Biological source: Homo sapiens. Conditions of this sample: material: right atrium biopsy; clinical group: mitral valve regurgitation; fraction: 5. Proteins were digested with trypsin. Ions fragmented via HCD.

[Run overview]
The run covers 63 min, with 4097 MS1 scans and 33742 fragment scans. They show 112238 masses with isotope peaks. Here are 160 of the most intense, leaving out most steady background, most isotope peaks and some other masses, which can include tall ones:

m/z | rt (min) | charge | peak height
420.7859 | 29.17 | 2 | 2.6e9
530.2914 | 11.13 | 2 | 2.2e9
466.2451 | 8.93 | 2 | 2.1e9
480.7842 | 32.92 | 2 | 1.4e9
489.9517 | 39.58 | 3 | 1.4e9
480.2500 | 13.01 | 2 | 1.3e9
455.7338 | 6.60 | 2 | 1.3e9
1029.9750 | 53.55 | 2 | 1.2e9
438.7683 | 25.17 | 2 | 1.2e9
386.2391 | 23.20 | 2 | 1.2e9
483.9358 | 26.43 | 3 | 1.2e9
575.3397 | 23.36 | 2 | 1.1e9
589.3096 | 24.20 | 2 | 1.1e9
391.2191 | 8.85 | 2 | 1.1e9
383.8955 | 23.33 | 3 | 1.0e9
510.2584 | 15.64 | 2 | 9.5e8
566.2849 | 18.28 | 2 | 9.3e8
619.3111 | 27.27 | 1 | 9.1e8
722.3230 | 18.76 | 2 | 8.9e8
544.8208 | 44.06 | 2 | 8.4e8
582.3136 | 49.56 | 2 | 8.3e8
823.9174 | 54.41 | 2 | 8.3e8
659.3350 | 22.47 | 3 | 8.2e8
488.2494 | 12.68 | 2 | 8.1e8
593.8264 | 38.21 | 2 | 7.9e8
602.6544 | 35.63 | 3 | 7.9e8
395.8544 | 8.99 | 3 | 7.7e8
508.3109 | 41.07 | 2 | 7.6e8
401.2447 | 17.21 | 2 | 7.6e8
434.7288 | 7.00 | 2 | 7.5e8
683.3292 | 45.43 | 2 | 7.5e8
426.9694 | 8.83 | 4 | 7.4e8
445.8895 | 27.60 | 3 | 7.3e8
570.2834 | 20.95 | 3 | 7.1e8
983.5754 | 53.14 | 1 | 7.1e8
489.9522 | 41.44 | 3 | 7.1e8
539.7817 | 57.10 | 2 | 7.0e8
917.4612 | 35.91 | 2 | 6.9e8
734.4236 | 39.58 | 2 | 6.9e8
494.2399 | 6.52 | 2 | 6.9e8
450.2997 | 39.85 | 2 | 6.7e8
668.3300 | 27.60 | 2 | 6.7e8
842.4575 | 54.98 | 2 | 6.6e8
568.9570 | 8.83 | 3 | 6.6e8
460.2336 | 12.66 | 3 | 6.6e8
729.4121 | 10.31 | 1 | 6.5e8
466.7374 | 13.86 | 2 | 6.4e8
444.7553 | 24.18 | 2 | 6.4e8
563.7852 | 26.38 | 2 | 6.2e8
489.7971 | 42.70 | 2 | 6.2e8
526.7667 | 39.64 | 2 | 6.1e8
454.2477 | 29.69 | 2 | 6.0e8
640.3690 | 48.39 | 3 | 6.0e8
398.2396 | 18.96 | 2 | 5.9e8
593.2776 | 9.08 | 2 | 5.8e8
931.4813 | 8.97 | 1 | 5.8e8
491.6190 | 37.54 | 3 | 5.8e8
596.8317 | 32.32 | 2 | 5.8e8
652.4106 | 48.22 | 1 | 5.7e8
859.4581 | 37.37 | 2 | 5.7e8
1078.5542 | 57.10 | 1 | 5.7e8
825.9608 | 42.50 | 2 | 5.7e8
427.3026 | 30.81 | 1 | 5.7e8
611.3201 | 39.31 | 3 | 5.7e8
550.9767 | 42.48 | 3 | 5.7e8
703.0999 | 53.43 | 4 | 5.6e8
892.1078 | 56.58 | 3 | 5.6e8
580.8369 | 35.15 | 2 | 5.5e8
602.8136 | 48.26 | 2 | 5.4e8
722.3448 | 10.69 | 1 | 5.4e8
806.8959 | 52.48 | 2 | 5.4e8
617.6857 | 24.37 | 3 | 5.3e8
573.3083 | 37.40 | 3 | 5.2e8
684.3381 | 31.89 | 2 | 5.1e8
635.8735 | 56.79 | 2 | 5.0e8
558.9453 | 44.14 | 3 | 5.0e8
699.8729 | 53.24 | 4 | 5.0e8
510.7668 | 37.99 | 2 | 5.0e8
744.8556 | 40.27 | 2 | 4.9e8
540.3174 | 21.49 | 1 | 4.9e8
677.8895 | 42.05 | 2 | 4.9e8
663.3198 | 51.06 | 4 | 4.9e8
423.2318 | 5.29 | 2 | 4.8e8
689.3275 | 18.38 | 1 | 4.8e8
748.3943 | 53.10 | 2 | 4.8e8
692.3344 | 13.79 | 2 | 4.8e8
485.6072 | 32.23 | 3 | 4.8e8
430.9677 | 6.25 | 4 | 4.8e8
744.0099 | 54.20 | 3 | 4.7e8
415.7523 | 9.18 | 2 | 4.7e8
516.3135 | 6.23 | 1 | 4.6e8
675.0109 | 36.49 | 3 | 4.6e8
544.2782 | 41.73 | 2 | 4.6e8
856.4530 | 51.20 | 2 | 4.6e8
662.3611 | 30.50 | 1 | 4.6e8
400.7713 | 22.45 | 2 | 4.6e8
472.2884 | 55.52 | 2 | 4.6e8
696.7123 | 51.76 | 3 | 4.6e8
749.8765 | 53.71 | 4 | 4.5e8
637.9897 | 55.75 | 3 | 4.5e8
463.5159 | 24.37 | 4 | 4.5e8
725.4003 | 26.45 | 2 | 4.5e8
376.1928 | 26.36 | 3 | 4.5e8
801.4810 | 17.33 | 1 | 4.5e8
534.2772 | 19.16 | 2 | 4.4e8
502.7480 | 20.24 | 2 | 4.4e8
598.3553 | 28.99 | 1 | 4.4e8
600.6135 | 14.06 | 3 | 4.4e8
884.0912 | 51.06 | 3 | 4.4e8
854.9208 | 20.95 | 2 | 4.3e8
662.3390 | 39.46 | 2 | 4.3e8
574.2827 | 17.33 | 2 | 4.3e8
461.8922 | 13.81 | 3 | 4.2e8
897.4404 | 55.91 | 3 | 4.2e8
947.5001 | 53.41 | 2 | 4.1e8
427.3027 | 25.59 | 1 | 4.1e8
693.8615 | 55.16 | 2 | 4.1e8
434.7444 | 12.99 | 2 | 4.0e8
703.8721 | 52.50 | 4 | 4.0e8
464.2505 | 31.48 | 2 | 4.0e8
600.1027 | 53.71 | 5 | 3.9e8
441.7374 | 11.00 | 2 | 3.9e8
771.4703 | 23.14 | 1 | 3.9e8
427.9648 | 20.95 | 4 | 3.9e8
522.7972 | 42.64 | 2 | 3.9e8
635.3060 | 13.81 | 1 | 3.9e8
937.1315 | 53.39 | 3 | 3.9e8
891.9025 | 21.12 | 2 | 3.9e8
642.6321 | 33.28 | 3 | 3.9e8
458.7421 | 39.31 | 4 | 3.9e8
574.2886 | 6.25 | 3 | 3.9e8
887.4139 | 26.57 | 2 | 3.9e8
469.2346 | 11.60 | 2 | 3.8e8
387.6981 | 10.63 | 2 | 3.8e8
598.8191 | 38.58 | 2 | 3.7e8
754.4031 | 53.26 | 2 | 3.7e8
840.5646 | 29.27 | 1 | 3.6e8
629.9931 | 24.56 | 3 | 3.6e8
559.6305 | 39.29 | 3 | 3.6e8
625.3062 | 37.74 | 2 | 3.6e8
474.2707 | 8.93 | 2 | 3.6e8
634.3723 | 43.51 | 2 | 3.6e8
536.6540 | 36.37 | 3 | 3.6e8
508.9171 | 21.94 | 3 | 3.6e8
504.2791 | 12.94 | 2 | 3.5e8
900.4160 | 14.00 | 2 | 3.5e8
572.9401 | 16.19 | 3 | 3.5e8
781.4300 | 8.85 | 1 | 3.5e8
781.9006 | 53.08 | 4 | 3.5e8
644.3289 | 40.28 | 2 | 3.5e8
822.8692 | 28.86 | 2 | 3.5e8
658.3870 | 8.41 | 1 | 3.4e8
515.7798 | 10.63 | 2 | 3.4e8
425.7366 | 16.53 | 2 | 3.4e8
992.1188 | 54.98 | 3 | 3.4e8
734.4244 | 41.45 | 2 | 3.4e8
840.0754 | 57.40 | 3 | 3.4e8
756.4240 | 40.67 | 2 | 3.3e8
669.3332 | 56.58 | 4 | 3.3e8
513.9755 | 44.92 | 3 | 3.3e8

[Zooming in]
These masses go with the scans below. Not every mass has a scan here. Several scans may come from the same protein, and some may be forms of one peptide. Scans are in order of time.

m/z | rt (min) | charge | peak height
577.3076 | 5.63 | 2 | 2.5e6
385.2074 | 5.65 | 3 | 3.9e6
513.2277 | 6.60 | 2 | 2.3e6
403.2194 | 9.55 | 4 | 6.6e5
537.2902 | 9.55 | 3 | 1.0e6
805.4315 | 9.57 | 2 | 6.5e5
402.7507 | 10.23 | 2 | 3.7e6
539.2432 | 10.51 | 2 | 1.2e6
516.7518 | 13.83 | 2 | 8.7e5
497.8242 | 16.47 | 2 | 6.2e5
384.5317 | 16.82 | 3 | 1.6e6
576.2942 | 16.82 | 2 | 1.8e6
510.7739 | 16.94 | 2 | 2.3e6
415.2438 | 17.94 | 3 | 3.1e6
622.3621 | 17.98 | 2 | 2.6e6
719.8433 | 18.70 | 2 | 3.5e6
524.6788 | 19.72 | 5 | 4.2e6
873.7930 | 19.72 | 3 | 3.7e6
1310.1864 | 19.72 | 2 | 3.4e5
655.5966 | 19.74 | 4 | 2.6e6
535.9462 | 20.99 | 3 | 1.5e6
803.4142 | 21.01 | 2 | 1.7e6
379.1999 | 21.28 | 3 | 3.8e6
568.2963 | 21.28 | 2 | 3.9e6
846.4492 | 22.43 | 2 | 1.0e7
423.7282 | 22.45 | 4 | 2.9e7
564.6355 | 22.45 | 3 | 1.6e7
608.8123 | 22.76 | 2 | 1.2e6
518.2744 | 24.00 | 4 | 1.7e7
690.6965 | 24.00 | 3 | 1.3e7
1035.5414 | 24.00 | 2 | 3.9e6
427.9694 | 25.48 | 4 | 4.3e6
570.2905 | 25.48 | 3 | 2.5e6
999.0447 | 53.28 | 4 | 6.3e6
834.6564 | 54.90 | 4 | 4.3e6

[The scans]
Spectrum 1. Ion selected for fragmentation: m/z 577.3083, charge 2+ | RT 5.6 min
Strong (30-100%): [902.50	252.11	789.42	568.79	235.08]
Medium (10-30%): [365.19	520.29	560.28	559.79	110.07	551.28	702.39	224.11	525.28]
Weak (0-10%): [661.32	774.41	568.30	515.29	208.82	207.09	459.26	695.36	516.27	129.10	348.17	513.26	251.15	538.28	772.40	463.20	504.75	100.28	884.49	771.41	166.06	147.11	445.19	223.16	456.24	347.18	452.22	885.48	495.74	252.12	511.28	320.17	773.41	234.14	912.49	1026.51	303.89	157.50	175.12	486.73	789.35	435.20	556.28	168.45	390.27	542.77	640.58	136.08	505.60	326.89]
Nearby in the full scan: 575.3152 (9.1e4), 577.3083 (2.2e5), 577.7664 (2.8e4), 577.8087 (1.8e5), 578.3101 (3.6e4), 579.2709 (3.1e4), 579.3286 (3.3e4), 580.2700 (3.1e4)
Peak identities: y1 147.11, y2 234.14, y5 459.26, y7 702.39, y8 789.42, y9 902.50, y10 2+ 520.29, b2 252.11, b3 365.19, b4 452.22, b6 695.36, y1-H2O 129.10, y8-H2O 771.41, y8-NH3 772.40, y9-H2O 884.49, y9-NH3 885.48, y10-H2O 2+ 511.28, b2-NH3 235.08, b3-H2O 347.18, b3-NH3 348.17, b4-NH3 435.20, b10-NH3 2+ 495.74, a2 224.11, p-H2O 2+ 568.30, p-NH3 2+ 568.79, HL-CO internal 223.16, HL internal 251.15, imm(H) 110.07
Interpretation: NHLSSRPGASK
Estimated confidence: 0.99
Could also be: -
Source protein: Filamin-A-interacting protein 1 (FILIP1, Q7Z7B0)

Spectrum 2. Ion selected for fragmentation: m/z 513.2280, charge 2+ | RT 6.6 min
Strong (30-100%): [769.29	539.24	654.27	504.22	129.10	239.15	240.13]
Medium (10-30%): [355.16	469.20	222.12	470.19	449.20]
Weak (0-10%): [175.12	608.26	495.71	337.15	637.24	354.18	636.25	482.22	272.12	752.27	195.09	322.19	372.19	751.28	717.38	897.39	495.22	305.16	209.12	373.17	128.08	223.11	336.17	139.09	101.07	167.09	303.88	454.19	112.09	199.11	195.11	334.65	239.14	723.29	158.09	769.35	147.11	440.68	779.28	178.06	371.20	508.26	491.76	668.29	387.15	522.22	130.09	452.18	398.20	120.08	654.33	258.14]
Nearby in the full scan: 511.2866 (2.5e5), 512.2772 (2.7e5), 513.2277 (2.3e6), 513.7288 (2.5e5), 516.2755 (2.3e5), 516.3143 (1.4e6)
Peak identities: y1 175.12, y2 322.19, y3 482.22, y4 539.24, y5 654.27, y6 769.29, y7 897.39, y7 2+ 449.20, b3 372.19, y1-NH3 158.09, y2-NH3 305.16, y4-NH3 522.22, y5-NH3 637.24, y6-H2O 751.28, y6-NH3 752.27, y7-NH3 2+ 440.68, b2-H2O 239.15, b2-NH3 240.13, b3-H2O 354.18, b3-NH3 355.16, b4-H2O 469.20, b4-NH3 470.19, a1 101.07, p-H2O 2+ 504.22, imm(R-NH3) 112.09, imm(F) 120.08
Interpretation: QKDN[+0.9840]GC[+57.0215]FR
Estimated confidence: 0.99
Could also be: -
Source protein: Alpha-2-macroglobulin (A2M, P01023) (or a close relative)

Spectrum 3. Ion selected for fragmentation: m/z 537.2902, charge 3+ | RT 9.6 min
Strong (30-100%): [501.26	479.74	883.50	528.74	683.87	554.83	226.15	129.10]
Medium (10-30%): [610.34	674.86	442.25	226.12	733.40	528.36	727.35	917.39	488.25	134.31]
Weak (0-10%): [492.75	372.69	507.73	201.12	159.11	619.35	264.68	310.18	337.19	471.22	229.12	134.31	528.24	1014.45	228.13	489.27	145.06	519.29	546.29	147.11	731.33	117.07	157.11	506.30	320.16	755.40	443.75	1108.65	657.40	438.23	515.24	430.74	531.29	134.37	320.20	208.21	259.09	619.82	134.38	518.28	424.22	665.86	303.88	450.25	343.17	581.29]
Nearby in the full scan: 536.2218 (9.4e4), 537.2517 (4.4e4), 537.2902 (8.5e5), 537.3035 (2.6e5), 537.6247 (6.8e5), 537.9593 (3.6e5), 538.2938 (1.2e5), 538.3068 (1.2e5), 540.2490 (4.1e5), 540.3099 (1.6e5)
Peak identities: y1 147.11, y4 528.36, y4 2+ 264.68, y5 657.40, y7 883.50, y7 2+ 442.25, y8 2+ 506.30, y9 1108.65, y9 2+ 554.83, y10 2+ 619.35, y11 2+ 683.87, y12 2+ 733.40, y12 3+ 489.27, y13 3+ 518.28, b2 145.06, y1-H2O 129.10, y5-H2O 2+ 320.20, y10-H2O 2+ 610.34, y11-H2O 2+ 674.86, b3-H2O 226.12, a2 117.07, p-H2O 3+ 531.29, PKPEE internal 581.29
Interpretation: GSVEEPKPEEPKRK
Estimated confidence: 0.99
Could also be: -
Source protein: A-kinase anchor protein 12 (AKAP12, Q02952)

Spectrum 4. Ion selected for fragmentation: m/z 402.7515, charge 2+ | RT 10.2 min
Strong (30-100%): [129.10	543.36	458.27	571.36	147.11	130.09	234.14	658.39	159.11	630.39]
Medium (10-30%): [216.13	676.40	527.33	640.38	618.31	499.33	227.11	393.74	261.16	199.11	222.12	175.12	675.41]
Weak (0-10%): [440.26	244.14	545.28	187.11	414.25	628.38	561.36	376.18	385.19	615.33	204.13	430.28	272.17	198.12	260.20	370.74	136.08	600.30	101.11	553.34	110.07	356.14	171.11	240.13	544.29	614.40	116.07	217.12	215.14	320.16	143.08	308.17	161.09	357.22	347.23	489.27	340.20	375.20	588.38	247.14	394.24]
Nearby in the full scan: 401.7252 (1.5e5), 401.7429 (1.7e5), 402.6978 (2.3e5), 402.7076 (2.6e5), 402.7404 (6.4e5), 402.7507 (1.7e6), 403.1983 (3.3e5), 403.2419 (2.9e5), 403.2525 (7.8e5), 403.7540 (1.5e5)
Peak identities: y1 147.11, y2 234.14, y3 347.23, y5 561.36, b2 244.14, b3 357.22, b4 458.27, b5 571.36, b6 658.39, y1-H2O 129.10, y1-NH3 130.09, y2-H2O 216.13, y2-NH3 217.12, b2-NH3 227.11, b3-NH3 340.20, b4-H2O 440.26, b5-H2O 553.34, b6-H2O 640.38, a4 430.28, a5 543.36, a6 630.39, p-H2O 2+ 393.74, p-NH3 2+ 394.24, LT internal 215.14, imm(K) 101.11
Interpretation: SRLTISK
Estimated confidence: 0.98
Could also be: -
Source protein: Immunoglobulin heavy variable 2-26 (IGHV2-26, A0A0B4J1V2)

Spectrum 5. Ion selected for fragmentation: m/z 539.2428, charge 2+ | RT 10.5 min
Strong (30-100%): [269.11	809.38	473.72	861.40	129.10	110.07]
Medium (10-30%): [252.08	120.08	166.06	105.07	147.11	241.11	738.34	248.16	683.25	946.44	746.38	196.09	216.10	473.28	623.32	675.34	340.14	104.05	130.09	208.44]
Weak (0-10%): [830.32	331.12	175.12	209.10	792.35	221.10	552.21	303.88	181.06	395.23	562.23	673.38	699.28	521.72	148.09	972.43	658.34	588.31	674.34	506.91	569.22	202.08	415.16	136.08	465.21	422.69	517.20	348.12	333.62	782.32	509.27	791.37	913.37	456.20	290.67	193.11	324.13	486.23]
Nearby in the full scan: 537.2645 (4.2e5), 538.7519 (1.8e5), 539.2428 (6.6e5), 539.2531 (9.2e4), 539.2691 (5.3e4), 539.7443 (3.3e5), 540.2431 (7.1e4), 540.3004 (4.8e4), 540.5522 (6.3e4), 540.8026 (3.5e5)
Peak identities: y1 147.11, y2 248.16, y3 395.23, y4 509.27, y5 623.32, y6 738.34, y7 809.38, y8 946.44, y8 2+ 473.72, b2 269.11, b3 340.14, b5 569.22, b6 683.25, b7 830.32, y1-H2O 129.10, y1-NH3 130.09, y7-H2O 791.37, y7-NH3 792.35, y8-NH3 2+ 465.21, b6-NH3 2+ 333.62, b8-H2O 913.37, a2 241.11, HA internal 209.10, HAD internal 324.13, ADNN internal 415.16, imm(M) 104.05, imm(H) 110.07, imm(F) 120.08
Interpretation: MHADNNFTK
Estimated confidence: 0.99
Could also be: -
Source protein: Coiled-coil domain-containing protein 141 (CCDC141, Q6ZP82)

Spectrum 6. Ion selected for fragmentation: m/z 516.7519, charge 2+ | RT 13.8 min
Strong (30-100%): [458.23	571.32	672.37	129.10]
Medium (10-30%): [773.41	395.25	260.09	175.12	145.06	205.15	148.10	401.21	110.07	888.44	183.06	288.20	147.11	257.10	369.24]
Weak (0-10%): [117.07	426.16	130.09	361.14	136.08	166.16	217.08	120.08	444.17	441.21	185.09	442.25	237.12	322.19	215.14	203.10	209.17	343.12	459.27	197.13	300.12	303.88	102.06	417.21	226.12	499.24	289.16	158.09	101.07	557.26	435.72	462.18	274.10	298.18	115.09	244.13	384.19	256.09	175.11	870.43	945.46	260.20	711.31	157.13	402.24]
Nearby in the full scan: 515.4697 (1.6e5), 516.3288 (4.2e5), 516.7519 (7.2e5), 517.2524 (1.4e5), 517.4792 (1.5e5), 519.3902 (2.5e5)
Peak identities: y1 175.12, y3 401.21, y4 458.23, y5 571.32, y6 672.37, y7 773.41, y8 888.44, y9 945.46, b2 145.06, b3 260.09, b4 361.14, b5 462.18, y1-NH3 158.09, y3-NH3 384.19, y4-NH3 441.21, y8-H2O 870.43, y8-H2O 2+ 435.72, b4-H2O 343.12, b5-H2O 444.17, b6-H2O 557.26, a2 117.07, TT-CO internal 175.11, TT-H2O internal 185.09, TL-H2O internal 197.13, TT internal 203.10, TL internal 215.14, DT internal 217.08, GDT-H2O internal 256.09, GDT internal 274.10, imm(E) 102.06
Interpretation: SGDTTLGPER
Estimated confidence: 0.99
Could also be: -
Source protein: Filamin-A-interacting protein 1 (FILIP1, Q7Z7B0)

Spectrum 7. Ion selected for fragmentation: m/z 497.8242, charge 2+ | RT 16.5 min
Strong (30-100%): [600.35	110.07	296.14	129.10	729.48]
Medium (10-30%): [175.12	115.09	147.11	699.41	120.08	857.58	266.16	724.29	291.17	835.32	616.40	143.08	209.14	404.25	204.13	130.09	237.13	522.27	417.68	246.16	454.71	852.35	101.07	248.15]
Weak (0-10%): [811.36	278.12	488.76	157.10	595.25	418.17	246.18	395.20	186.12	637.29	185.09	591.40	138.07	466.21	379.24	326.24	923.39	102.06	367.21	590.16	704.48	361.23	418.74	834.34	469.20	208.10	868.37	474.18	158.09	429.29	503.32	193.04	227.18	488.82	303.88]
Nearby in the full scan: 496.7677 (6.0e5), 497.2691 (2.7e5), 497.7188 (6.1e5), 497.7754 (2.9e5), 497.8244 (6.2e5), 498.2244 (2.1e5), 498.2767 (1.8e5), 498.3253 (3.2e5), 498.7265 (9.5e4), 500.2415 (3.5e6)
Peak identities: y1 147.11, y2 204.13, y3 291.17, y4 404.25, y5 503.32, y6 616.40, y7 729.48, y8 857.58, y8 2+ 429.29, b2 266.16, b3 379.24, b5 591.40, b6 704.48, y1-H2O 129.10, y1-NH3 130.09, y2-H2O 186.12, b2-H2O 248.15, b3-H2O 361.23, p-H2O 2+ 488.82, ILV internal 326.24, imm(H) 110.07
Interpretation: HKILVLSGK
Estimated confidence: 0.99
Could also be: -
Source protein: Cytosolic Fe-S cluster assembly factor NUBP1 (NUBP1, P53384)

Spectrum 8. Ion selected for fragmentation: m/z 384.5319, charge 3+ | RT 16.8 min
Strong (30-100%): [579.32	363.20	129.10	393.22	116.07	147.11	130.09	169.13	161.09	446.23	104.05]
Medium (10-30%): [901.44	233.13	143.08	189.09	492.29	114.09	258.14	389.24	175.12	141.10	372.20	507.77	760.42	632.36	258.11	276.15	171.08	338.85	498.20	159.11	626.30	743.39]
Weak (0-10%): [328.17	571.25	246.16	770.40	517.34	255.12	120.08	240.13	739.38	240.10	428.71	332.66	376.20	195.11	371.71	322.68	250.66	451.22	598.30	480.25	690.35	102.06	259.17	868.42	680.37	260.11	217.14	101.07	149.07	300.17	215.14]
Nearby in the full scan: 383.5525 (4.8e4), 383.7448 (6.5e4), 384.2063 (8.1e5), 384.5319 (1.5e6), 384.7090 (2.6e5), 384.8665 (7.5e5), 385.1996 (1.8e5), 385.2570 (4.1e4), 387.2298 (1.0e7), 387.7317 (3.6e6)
Peak identities: y1 147.11, y2 276.15, y3 389.24, y4 517.34, y4 2+ 259.17, y5 632.36, y6 760.42, y7 2+ 446.23, y1-H2O 129.10, y1-NH3 130.09, y2-H2O 258.14, y4-NH3 2+ 250.66, y6-NH3 743.39, y6-H2O 2+ 371.71, y6-NH3 2+ 372.20, b3-CH4SO 328.17, b5-CH4SO 571.25, a2 233.13, p-CH4SO 3+ 363.20, imm(Q) 101.07, imm(E) 102.06, imm(M) 104.05
Interpretation: M[+15.9949]IMQDKLEK
Estimated confidence: 0.90
Could also be: MIM[+15.9949]QDKLEK (confidence 0.05)
These differ only in where the modification sits.
Source protein: Heat shock 70 kDa protein 4 (HSPA4, P34932) (or a close relative)

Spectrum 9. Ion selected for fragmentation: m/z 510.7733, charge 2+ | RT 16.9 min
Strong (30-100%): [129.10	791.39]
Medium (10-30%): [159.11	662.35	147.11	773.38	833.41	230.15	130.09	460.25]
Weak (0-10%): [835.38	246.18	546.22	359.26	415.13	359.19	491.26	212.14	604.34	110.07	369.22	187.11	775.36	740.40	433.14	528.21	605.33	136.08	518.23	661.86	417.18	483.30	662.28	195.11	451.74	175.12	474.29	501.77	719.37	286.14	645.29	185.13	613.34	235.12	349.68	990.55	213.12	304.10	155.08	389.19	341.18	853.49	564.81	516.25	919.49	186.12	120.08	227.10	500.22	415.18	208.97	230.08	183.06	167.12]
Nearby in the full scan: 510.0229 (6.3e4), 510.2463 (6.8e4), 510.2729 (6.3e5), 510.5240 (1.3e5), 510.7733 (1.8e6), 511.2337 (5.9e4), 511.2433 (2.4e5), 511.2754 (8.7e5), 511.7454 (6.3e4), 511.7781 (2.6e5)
Peak identities: y1 147.11, y2 246.18, y3 359.26, y4 474.29, y5 605.33, y6 662.35, y7 791.39, y8 919.49, y8 2+ 460.25, b2 230.15, b3 359.19, b6 662.28, b7 775.36, y1-H2O 129.10, y1-NH3 130.09, y7-H2O 773.38, y8-NH3 2+ 451.74, b2-H2O 212.14, b2-NH3 213.12, b3-H2O 341.18, p-H2O 2+ 501.77, GMD internal 304.10, GMDL internal 417.18, EGMD internal 433.14
Interpretation: TKEGMDLVK
Estimated confidence: 0.99
Could also be: -
Source protein: F-box only protein 40 (FBXO40, Q9UH90)

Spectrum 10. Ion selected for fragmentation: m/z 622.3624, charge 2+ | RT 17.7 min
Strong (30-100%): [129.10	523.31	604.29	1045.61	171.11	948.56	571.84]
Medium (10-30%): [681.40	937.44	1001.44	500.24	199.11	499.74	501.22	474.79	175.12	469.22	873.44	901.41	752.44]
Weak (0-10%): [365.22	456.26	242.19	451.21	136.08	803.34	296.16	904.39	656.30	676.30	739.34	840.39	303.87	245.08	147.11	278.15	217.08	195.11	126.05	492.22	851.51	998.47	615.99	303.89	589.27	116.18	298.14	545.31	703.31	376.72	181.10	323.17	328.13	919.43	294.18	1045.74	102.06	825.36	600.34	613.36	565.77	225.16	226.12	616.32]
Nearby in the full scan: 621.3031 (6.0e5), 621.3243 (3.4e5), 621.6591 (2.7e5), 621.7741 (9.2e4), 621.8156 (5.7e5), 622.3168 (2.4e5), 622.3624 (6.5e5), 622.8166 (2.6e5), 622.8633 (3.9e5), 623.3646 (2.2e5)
Peak identities: y1 175.12, y4 456.26, y6 681.40, y7 752.44, y7 2+ 376.72, y8 851.51, y9 948.56, y9 2+ 474.79, y10 1045.61, y10 2+ 523.31, y11 2+ 571.84, b2 199.11, b3 296.16, b2-H2O 181.10, b3-H2O 278.15, b6-H2O 545.31, a2 171.11, p-H2O 2+ 613.36, PP internal 195.11, PPV internal 294.18, PPVA internal 365.22
Interpretation: TPPPVAPKPPSR
Estimated confidence: 0.99
Could also be: -
Source protein: Synaptopodin 2-like protein (SYNPO2L, Q9H987)

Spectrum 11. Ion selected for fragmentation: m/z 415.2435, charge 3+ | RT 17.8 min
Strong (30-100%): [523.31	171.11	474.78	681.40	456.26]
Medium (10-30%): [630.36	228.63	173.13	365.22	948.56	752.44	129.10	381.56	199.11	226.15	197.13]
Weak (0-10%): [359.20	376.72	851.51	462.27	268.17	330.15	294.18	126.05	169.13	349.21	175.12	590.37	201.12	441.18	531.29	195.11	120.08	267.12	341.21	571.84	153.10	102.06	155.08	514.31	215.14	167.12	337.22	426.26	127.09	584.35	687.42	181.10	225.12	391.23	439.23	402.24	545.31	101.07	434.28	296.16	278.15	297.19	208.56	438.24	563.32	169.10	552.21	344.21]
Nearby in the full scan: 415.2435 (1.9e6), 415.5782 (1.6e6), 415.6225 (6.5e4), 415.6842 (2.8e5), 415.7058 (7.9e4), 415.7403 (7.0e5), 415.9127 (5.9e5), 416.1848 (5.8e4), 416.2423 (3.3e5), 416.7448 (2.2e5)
The same neutral mass as scan 10, in a different charge state and at about the same time. Shared peaks include scan 10's y6, y7, y7 2+, y8, y9, y9 2+, y10 2+ and y11 2+.
Peak identities: y1 175.12, y3 359.20, y4 456.26, y4 2+ 228.63, y5 584.35, y6 681.40, y6 2+ 341.21, y7 752.44, y7 2+ 376.72, y8 851.51, y8 2+ 426.26, y9 948.56, y9 2+ 474.78, y10 2+ 523.31, y10 3+ 349.21, y11 2+ 571.84, y11 3+ 381.56, b2 199.11, b3 296.16, b6 563.32, y4-H2O 438.24, y4-NH3 439.23, y10-H2O 2+ 514.31, b2-H2O 181.10, b3-H2O 278.15, b6-H2O 545.31, a2 171.11, a3 268.17, PP-CO internal 167.12, AP internal 169.10, PV-CO internal 169.13, PP internal 195.11, PV internal 197.13, PK internal 226.15, PPV internal 294.18, APK internal 297.19, PPVA internal 365.22, PPPV internal 391.23, PPPVA internal 462.27, PPVAPK internal 590.37
Interpretation: TPPPVAPKPPSR
Estimated confidence: 0.99
Could also be: -
Source protein: Synaptopodin 2-like protein (SYNPO2L, Q9H987)

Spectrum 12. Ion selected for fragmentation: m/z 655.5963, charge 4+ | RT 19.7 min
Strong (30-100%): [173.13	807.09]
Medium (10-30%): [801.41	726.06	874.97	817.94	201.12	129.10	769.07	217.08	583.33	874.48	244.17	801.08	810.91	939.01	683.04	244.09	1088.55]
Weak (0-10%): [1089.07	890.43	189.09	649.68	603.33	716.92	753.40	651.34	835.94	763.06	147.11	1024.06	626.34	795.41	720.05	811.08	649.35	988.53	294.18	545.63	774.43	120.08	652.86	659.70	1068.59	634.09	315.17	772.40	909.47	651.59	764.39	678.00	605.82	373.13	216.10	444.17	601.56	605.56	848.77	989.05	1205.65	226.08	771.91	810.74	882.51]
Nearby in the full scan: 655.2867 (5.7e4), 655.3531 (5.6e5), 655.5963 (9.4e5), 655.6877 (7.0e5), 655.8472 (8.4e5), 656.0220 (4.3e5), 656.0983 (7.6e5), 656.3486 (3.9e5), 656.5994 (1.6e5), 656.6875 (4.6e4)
Peak identities: y1 147.11, y2 244.17, y7 882.51, y8 1068.59, y9 1205.65, y9 2+ 603.33, y10 2+ 652.86, y12 2+ 753.40, y13 2+ 810.91, y14 2+ 874.97, y15 2+ 939.01, y15 3+ 626.34, y16 2+ 988.53, y17 2+ 1024.06, y17 3+ 683.04, y18 3+ 726.06, y19 3+ 769.07, y20 3+ 807.09, y20 4+ 605.56, b2 201.12, b3 315.17, y1-H2O 129.10, a2 173.13, p-NH3 4+ 651.34, NE-CO internal 216.10, NE-H2O internal 226.08, NE internal 244.09, NEE internal 373.13, NEEA internal 444.17, y20 4+ M+1 605.82, p-NH3 4+ M+1 651.59
Interpretation: SLNEEAVKKDNSVHWERPQKPK
Estimated confidence: 0.99
Could also be: -
Source protein: Alpha-2-macroglobulin (A2M, P01023)

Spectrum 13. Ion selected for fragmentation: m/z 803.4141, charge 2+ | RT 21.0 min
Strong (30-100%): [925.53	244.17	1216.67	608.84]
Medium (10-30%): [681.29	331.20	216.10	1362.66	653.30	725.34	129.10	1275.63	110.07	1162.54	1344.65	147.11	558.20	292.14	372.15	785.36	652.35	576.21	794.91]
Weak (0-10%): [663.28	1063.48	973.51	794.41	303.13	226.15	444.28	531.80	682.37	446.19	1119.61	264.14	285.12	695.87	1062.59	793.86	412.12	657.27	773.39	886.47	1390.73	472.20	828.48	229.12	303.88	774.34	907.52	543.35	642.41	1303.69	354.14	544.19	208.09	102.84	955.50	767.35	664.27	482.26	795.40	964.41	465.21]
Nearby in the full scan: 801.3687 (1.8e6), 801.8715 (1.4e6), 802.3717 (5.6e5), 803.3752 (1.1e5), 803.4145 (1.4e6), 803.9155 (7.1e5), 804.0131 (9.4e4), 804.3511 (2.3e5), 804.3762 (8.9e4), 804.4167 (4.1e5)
Peak identities: y1 147.11, y2 244.17, y3 331.20, y4 444.28, y5 543.35, y6 642.41, y8 828.48, y9 925.53, y10 1062.59, y10 2+ 531.80, y11 1119.61, y12 1216.67, y12 2+ 608.84, y13 1303.69, y13 2+ 652.35, y14 1390.73, y14 2+ 695.87, b2 216.10, b3 303.13, b7 681.29, b10 964.41, b11 1063.48, b12 1162.54, b13 1275.63, b14 1362.66, y1-H2O 129.10, y2-H2O 226.15, y9-H2O 907.52, b3-H2O 285.12, b4-H2O 372.15, b7-H2O 663.28, b7-NH3 664.27, b14-H2O 1344.65, a7 653.30, p-H2O 2+ 794.41, p-NH3 2+ 794.91, EV internal 229.12, PGH internal 292.14, PGEVV internal 482.26, imm(H) 110.07
Interpretation: TNSSPGHPGEVVLSPK
Estimated confidence: 0.99
Could also be: -
Source protein: Filamin-A-interacting protein 1 (FILIP1, Q7Z7B0)

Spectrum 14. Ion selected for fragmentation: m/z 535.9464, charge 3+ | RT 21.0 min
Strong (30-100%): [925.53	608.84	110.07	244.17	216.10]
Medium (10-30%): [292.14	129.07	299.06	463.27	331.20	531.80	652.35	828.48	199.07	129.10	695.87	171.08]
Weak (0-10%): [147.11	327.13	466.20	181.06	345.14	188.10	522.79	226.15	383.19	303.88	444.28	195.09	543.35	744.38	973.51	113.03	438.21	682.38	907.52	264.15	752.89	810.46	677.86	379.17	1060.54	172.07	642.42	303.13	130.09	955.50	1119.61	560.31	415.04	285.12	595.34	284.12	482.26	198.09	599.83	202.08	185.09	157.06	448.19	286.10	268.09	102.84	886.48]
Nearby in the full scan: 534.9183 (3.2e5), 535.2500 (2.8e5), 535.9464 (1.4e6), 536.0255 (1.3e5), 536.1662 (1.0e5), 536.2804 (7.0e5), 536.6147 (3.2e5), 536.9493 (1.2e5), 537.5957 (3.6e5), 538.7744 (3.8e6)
Same neutral mass as scan 13, at another charge and at about the same time. The peaks in common include scan 13's y6, y8, y9, y10 2+, y11, y12 2+, y13 2+ and y14 2+.
Peak identities: y1 147.11, y2 244.17, y3 331.20, y4 444.28, y5 543.35, y6 642.42, y8 828.48, y9 925.53, y9 2+ 463.27, y10 2+ 531.80, y11 1119.61, y11 2+ 560.31, y12 2+ 608.84, y13 2+ 652.35, y14 2+ 695.87, y15 2+ 752.89, b2 216.10, b3 303.13, y1-H2O 129.10, y1-NH3 130.09, y2-H2O 226.15, y9-H2O 907.52, y10-H2O 2+ 522.79, y12-H2O 2+ 599.83, y15-NH3 2+ 744.38, b2-H2O 198.09, b2-NH3 199.07, b3-H2O 285.12, b3-NH3 286.10, a2 188.10, SP internal 185.09, GH internal 195.09, NS internal 202.08, PGE internal 284.12, PGH internal 292.14, SPGH internal 379.17, PGEV internal 383.19, PGEVV internal 482.26, PGEVVL internal 595.34, imm(H) 110.07
Interpretation: TNSSPGHPGEVVLSPK
Estimated confidence: 0.99
Could also be: -
Source protein: Filamin-A-interacting protein 1 (FILIP1, Q7Z7B0)

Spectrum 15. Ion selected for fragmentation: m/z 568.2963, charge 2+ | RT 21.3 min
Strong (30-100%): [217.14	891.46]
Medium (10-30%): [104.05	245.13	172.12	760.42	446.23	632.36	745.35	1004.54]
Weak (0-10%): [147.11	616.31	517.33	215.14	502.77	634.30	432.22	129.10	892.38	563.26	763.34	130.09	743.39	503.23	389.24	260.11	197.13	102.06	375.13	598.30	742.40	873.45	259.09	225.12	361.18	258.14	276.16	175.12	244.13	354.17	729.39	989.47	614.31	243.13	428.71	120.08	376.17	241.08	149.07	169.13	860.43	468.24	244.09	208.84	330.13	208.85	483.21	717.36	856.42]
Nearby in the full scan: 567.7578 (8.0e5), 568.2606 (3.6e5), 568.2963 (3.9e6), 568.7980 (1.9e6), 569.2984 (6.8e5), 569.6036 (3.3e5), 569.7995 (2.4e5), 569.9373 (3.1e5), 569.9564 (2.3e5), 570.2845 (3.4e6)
Compared with scan 8, the neutral mass is about 16.00 Da lighter. The peaks in common include that scan's y1, y2, y3, y4, y5, y6 and y7 2+.
Peak identities: y1 147.11, y2 276.16, y3 389.24, y4 517.33, y5 632.36, y6 760.42, y7 891.46, y7 2+ 446.23, y8 1004.54, y8 2+ 502.77, b2 245.13, b3 376.17, b7 860.43, b8 989.47, y1-H2O 129.10, y1-NH3 130.09, y2-H2O 258.14, y6-H2O 742.40, y6-NH3 743.39, y7-H2O 873.45, a2 217.14, LE-CO internal 215.14, LE-H2O internal 225.12, LE internal 243.13, QD internal 244.09, DK internal 244.13, MQ internal 260.11, MQD internal 375.13, MQDK internal 503.23, imm(E) 102.06, imm(M) 104.05
Interpretation: MIMQDKLEK
Estimated confidence: 0.99
Could also be: -
Source protein: Heat shock 70 kDa protein 4 (HSPA4, P34932) (or a close relative)

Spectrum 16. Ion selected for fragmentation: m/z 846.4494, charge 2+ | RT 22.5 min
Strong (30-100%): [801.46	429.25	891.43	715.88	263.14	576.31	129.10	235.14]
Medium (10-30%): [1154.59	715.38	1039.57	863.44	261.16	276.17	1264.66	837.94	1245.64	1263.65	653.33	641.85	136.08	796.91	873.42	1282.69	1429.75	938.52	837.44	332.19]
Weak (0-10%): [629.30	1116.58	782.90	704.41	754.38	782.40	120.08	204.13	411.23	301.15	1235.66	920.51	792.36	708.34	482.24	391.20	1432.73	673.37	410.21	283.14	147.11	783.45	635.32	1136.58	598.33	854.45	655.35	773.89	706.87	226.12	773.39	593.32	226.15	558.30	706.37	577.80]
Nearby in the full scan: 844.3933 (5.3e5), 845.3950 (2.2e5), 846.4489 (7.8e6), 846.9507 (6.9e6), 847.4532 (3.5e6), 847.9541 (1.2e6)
Peak identities: y1 147.11, y2 204.13, y3 261.16, y4 332.19, y5 429.25, y6 576.31, y7 704.41, y8 801.46, y9 938.52, y10 1039.57, y11 1154.59, y11 2+ 577.80, y12 1282.69, y12 2+ 641.85, y13 1429.75, y13 2+ 715.38, y14 2+ 796.91, b2 263.14, b3 410.21, b5 653.33, b6 754.38, b7 891.43, b9 1116.58, b10 1263.65, b14 2+ 773.39, y1-H2O 129.10, y11-H2O 1136.58, y13-H2O 2+ 706.37, y13-NH3 2+ 706.87, b5-H2O 635.32, b7-H2O 873.42, b10-H2O 1245.64, a2 235.14, a7 863.44, a10 1235.66, p-H2O 2+ 837.44, PAG internal 226.12, PK internal 226.15, FK internal 276.17, PAGG internal 283.14, FKD internal 391.20, KDTH internal 482.24, PKFPAG internal 598.33, imm(F) 120.08, imm(Y) 136.08, y13 2+ M+1 715.88, b14 2+ M+1 773.89, p-H2O 2+ M+1 837.94, b10 M+1 1264.66
Interpretation: VYFKDTHPKFPAGGK
Estimated confidence: 0.99
Could also be: -
Source protein: NADH-cytochrome b5 reductase 3 (CYB5R3, P00387)

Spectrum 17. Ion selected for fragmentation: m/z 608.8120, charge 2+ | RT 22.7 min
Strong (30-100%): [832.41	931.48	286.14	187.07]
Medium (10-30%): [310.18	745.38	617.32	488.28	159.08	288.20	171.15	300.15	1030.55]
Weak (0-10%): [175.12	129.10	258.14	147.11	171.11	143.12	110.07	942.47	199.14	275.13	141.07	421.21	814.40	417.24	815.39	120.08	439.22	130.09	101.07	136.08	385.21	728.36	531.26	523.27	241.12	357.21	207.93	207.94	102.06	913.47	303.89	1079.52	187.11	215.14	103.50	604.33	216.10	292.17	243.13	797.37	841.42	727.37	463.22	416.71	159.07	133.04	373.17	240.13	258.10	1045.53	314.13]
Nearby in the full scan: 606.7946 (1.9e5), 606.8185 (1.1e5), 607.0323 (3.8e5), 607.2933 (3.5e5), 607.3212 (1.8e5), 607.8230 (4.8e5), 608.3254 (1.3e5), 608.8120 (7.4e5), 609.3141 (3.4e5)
Peak identities: y1 175.12, y2 288.20, y3 417.24, y4 488.28, y5 617.32, y6 745.38, y7 832.41, y7 2+ 416.71, y8 931.48, y9 1030.55, b2 187.07, b3 286.14, b4 385.21, y6-H2O 727.37, y6-NH3 728.36, y7-H2O 814.40, y7-NH3 815.39, y8-H2O 913.47, a2 159.08, a3 258.14, a4 357.21, VV-CO internal 171.15, VS internal 187.11, VV internal 199.14, EL-CO internal 215.14, SQ internal 216.10, EL internal 243.13, imm(Q) 101.07, imm(E) 102.06
Interpretation: GEVVSQEAELR
Estimated confidence: 0.99
Could also be: -
Source protein: Filamin-A-interacting protein 1 (FILIP1, Q7Z7B0)

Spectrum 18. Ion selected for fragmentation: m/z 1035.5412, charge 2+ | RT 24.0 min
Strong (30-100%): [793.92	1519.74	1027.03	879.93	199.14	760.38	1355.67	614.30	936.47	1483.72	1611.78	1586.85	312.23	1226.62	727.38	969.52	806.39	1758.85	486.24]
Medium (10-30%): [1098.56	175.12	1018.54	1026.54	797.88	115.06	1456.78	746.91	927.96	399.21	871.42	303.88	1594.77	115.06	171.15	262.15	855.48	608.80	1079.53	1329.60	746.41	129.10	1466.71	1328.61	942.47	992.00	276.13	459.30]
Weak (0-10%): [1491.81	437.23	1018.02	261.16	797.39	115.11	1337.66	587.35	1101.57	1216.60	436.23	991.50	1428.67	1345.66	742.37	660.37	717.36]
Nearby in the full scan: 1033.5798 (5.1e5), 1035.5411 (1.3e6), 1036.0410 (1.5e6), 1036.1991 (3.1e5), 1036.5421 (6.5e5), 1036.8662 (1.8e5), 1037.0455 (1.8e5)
Peak identities: y1 175.12, y2 262.15, y3 399.21, y4 486.24, y5 614.30, y6 727.38, y7 855.48, y8 969.52, y9 1098.56, y10 1226.62, y11 1355.67, y12 1483.72, y12 2+ 742.37, y13 1611.78, y13 2+ 806.39, y14 1758.85, y14 2+ 879.93, y15 2+ 936.47, b2 199.14, b3 312.23, b4 459.30, b5 587.35, b9 1101.57, b12 1456.78, y11-H2O 1337.66, y13-NH3 1594.77, y13-H2O 2+ 797.39, y13-NH3 2+ 797.88, y14-NH3 2+ 871.42, y15-NH3 2+ 927.96, a2 171.15, p-H2O 2+ 1026.54, p-NH3 2+ 1027.03, IF internal 261.16, FQ internal 276.13
Interpretation: VVIFQQEQENKIQSHSR
Estimated confidence: 0.99
Could also be: -
Source protein: Serine/threonine-protein phosphatase 2A 55 kDa regulatory subunit B alpha isoform (PPP2R2A, P63151)

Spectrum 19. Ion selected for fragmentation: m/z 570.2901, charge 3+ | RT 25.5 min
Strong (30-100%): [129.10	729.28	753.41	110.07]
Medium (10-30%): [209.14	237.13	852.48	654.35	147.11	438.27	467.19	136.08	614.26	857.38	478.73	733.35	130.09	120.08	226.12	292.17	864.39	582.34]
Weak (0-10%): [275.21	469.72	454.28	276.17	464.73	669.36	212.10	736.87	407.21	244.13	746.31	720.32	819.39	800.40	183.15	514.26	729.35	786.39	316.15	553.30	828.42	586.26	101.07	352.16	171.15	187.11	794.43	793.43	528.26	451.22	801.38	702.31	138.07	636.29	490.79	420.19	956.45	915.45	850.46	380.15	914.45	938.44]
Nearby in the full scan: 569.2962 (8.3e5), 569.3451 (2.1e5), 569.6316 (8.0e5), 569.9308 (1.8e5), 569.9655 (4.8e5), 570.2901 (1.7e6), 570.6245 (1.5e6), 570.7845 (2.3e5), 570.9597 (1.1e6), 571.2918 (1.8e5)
Peak identities: y1 147.11, y2 275.21, y3 438.27, y4 553.30, y5 654.35, y6 753.41, y7 852.48, y8 2+ 490.79, y12 2+ 736.87, y13 2+ 786.39, b2 237.13, b3 352.16, b4 467.19, b5 614.26, b6 729.28, b7 857.38, b8 956.45, b8 2+ 478.73, b9 2+ 528.26, y1-H2O 129.10, y1-NH3 130.09, b7-H2O 2+ 420.19, b8-H2O 938.44, b8-H2O 2+ 469.72, a2 209.14, a5 586.26, DK internal 244.13, YK internal 292.17, VTD internal 316.15, TDY internal 380.15, imm(H) 110.07, imm(F) 120.08, imm(Y) 136.08
Interpretation: HVDDFDKVVTDYKK
Estimated confidence: 0.99
Could also be: -
Source protein: Coiled-coil domain-containing protein 141 (CCDC141, Q6ZP82)

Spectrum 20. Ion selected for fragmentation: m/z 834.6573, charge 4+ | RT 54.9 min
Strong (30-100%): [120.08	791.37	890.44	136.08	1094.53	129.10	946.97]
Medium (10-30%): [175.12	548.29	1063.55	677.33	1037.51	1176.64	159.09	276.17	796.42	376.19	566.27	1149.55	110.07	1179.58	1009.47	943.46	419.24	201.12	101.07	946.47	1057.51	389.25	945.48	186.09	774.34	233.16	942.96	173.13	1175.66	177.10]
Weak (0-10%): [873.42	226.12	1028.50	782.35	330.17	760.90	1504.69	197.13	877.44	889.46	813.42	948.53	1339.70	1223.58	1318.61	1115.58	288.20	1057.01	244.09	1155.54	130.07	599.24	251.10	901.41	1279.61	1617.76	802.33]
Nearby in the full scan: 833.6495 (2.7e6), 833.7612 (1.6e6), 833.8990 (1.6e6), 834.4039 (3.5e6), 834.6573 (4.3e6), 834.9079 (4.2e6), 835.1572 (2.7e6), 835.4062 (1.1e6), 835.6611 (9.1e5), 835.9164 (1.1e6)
Peak identities: y1 175.12, y2 288.20, y3 419.24, y4 548.29, y5 677.33, y6 791.37, y7 890.44, y8 1037.51, y9 1094.53, y11 1279.61, b2 276.17, b3 389.25, b12 2+ 760.90, b13 2+ 796.42, b14 2+ 889.46, b15 2+ 946.97, b16 2+ 1028.50, b17 2+ 1057.01, b19 2+ 1149.55, y5-H2O 2+ 330.17, y6-NH3 774.34, y7-NH3 873.42, GQ internal 186.09, NE internal 244.09, PEAWD internal 599.24, imm(Q) 101.07, imm(F) 120.08, imm(Y) 136.08, imm(W) 159.09, b17 2+ M+1 1057.51
Interpretation: FKLWYTLDRAPEAWDYGQGFVNEEMIR via the M+1 peak
Estimated confidence: 0.99
Could also be: -
Source protein: NADH-cytochrome b5 reductase 3 (CYB5R3, P00387)

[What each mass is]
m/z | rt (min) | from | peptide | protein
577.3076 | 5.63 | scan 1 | NHLSSRPGASK | FILIP1
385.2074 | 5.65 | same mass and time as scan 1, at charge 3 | NHLSSRPGASK | FILIP1
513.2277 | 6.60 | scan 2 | QKDN[+0.9840]GC[+57.0215]FR | A2M (or a close relative)
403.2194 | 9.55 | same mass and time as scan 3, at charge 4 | GSVEEPKPEEPKRK | AKAP12
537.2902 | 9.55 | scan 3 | GSVEEPKPEEPKRK | AKAP12
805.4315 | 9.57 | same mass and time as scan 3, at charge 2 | GSVEEPKPEEPKRK | AKAP12
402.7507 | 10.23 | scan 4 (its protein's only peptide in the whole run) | SRLTISK | IGHV2-26 (rests on one peptide)
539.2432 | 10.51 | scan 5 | MHADNNFTK | CCDC141
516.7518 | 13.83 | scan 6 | SGDTTLGPER | FILIP1
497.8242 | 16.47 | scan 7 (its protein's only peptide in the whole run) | HKILVLSGK | NUBP1 (rests on one peptide)
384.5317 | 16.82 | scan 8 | M[+15.9949]IMQDKLEK (site uncertain) | HSPA4 (or a close relative)
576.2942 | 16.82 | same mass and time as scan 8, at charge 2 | M[+15.9949]IMQDKLEK (site uncertain) | HSPA4 (or a close relative)
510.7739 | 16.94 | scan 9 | TKEGMDLVK | FBXO40
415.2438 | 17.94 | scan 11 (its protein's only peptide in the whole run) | TPPPVAPKPPSR | SYNPO2L (rests on one peptide)
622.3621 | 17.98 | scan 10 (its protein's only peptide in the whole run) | TPPPVAPKPPSR | SYNPO2L (rests on one peptide)
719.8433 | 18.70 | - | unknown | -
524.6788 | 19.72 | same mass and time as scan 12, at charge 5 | SLNEEAVKKDNSVHWERPQKPK | A2M
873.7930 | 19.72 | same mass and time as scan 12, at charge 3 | SLNEEAVKKDNSVHWERPQKPK | A2M
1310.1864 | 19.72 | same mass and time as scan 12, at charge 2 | SLNEEAVKKDNSVHWERPQKPK | A2M
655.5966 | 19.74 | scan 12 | SLNEEAVKKDNSVHWERPQKPK | A2M
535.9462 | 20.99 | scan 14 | TNSSPGHPGEVVLSPK | FILIP1
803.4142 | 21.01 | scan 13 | TNSSPGHPGEVVLSPK | FILIP1
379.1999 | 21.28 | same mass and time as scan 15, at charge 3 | MIMQDKLEK | HSPA4 (or a close relative)
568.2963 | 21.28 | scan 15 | MIMQDKLEK | HSPA4 (or a close relative)
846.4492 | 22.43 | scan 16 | VYFKDTHPKFPAGGK | CYB5R3
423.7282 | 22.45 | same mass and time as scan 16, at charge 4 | VYFKDTHPKFPAGGK | CYB5R3
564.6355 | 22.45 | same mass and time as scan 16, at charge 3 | VYFKDTHPKFPAGGK | CYB5R3
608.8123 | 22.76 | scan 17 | GEVVSQEAELR | FILIP1
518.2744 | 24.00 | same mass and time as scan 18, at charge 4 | VVIFQQEQENKIQSHSR | PPP2R2A
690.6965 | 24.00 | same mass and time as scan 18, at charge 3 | VVIFQQEQENKIQSHSR | PPP2R2A
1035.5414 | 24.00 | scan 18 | VVIFQQEQENKIQSHSR | PPP2R2A
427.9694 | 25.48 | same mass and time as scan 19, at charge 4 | HVDDFDKVVTDYKK | CCDC141
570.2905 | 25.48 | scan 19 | HVDDFDKVVTDYKK | CCDC141
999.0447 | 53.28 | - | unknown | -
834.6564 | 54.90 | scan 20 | FKLWYTLDRAPEAWDYGQGFVNEEMIR via the M+1 peak | CYB5R3

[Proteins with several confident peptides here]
- Scans 1, 6, 13, 14 and 17: 4 peptides of Filamin-A-interacting protein 1 (FILIP1, Q7Z7B0). These scans cover residues 697-707, 890-905, 967-976 and 1114-1124 of its 1213 residues.
- Scans 2 and 12: 2 peptides of Alpha-2-macroglobulin (A2M, P01023). These scans cover residues 1074-1081 and 1169-1190 of its 1474 residues. 1 of the peptides could also come from a close relative.
- Scans 5 and 19: 2 peptides of Coiled-coil domain-containing protein 141 (CCDC141, Q6ZP82). These scans cover residues 993-1006 and 1349-1357 of its 1530 residues.
- Scans 16 and 20: 2 peptides of NADH-cytochrome b5 reductase 3 (CYB5R3, P00387). These scans cover residues 112-126 and 233-259 of its 301 residues.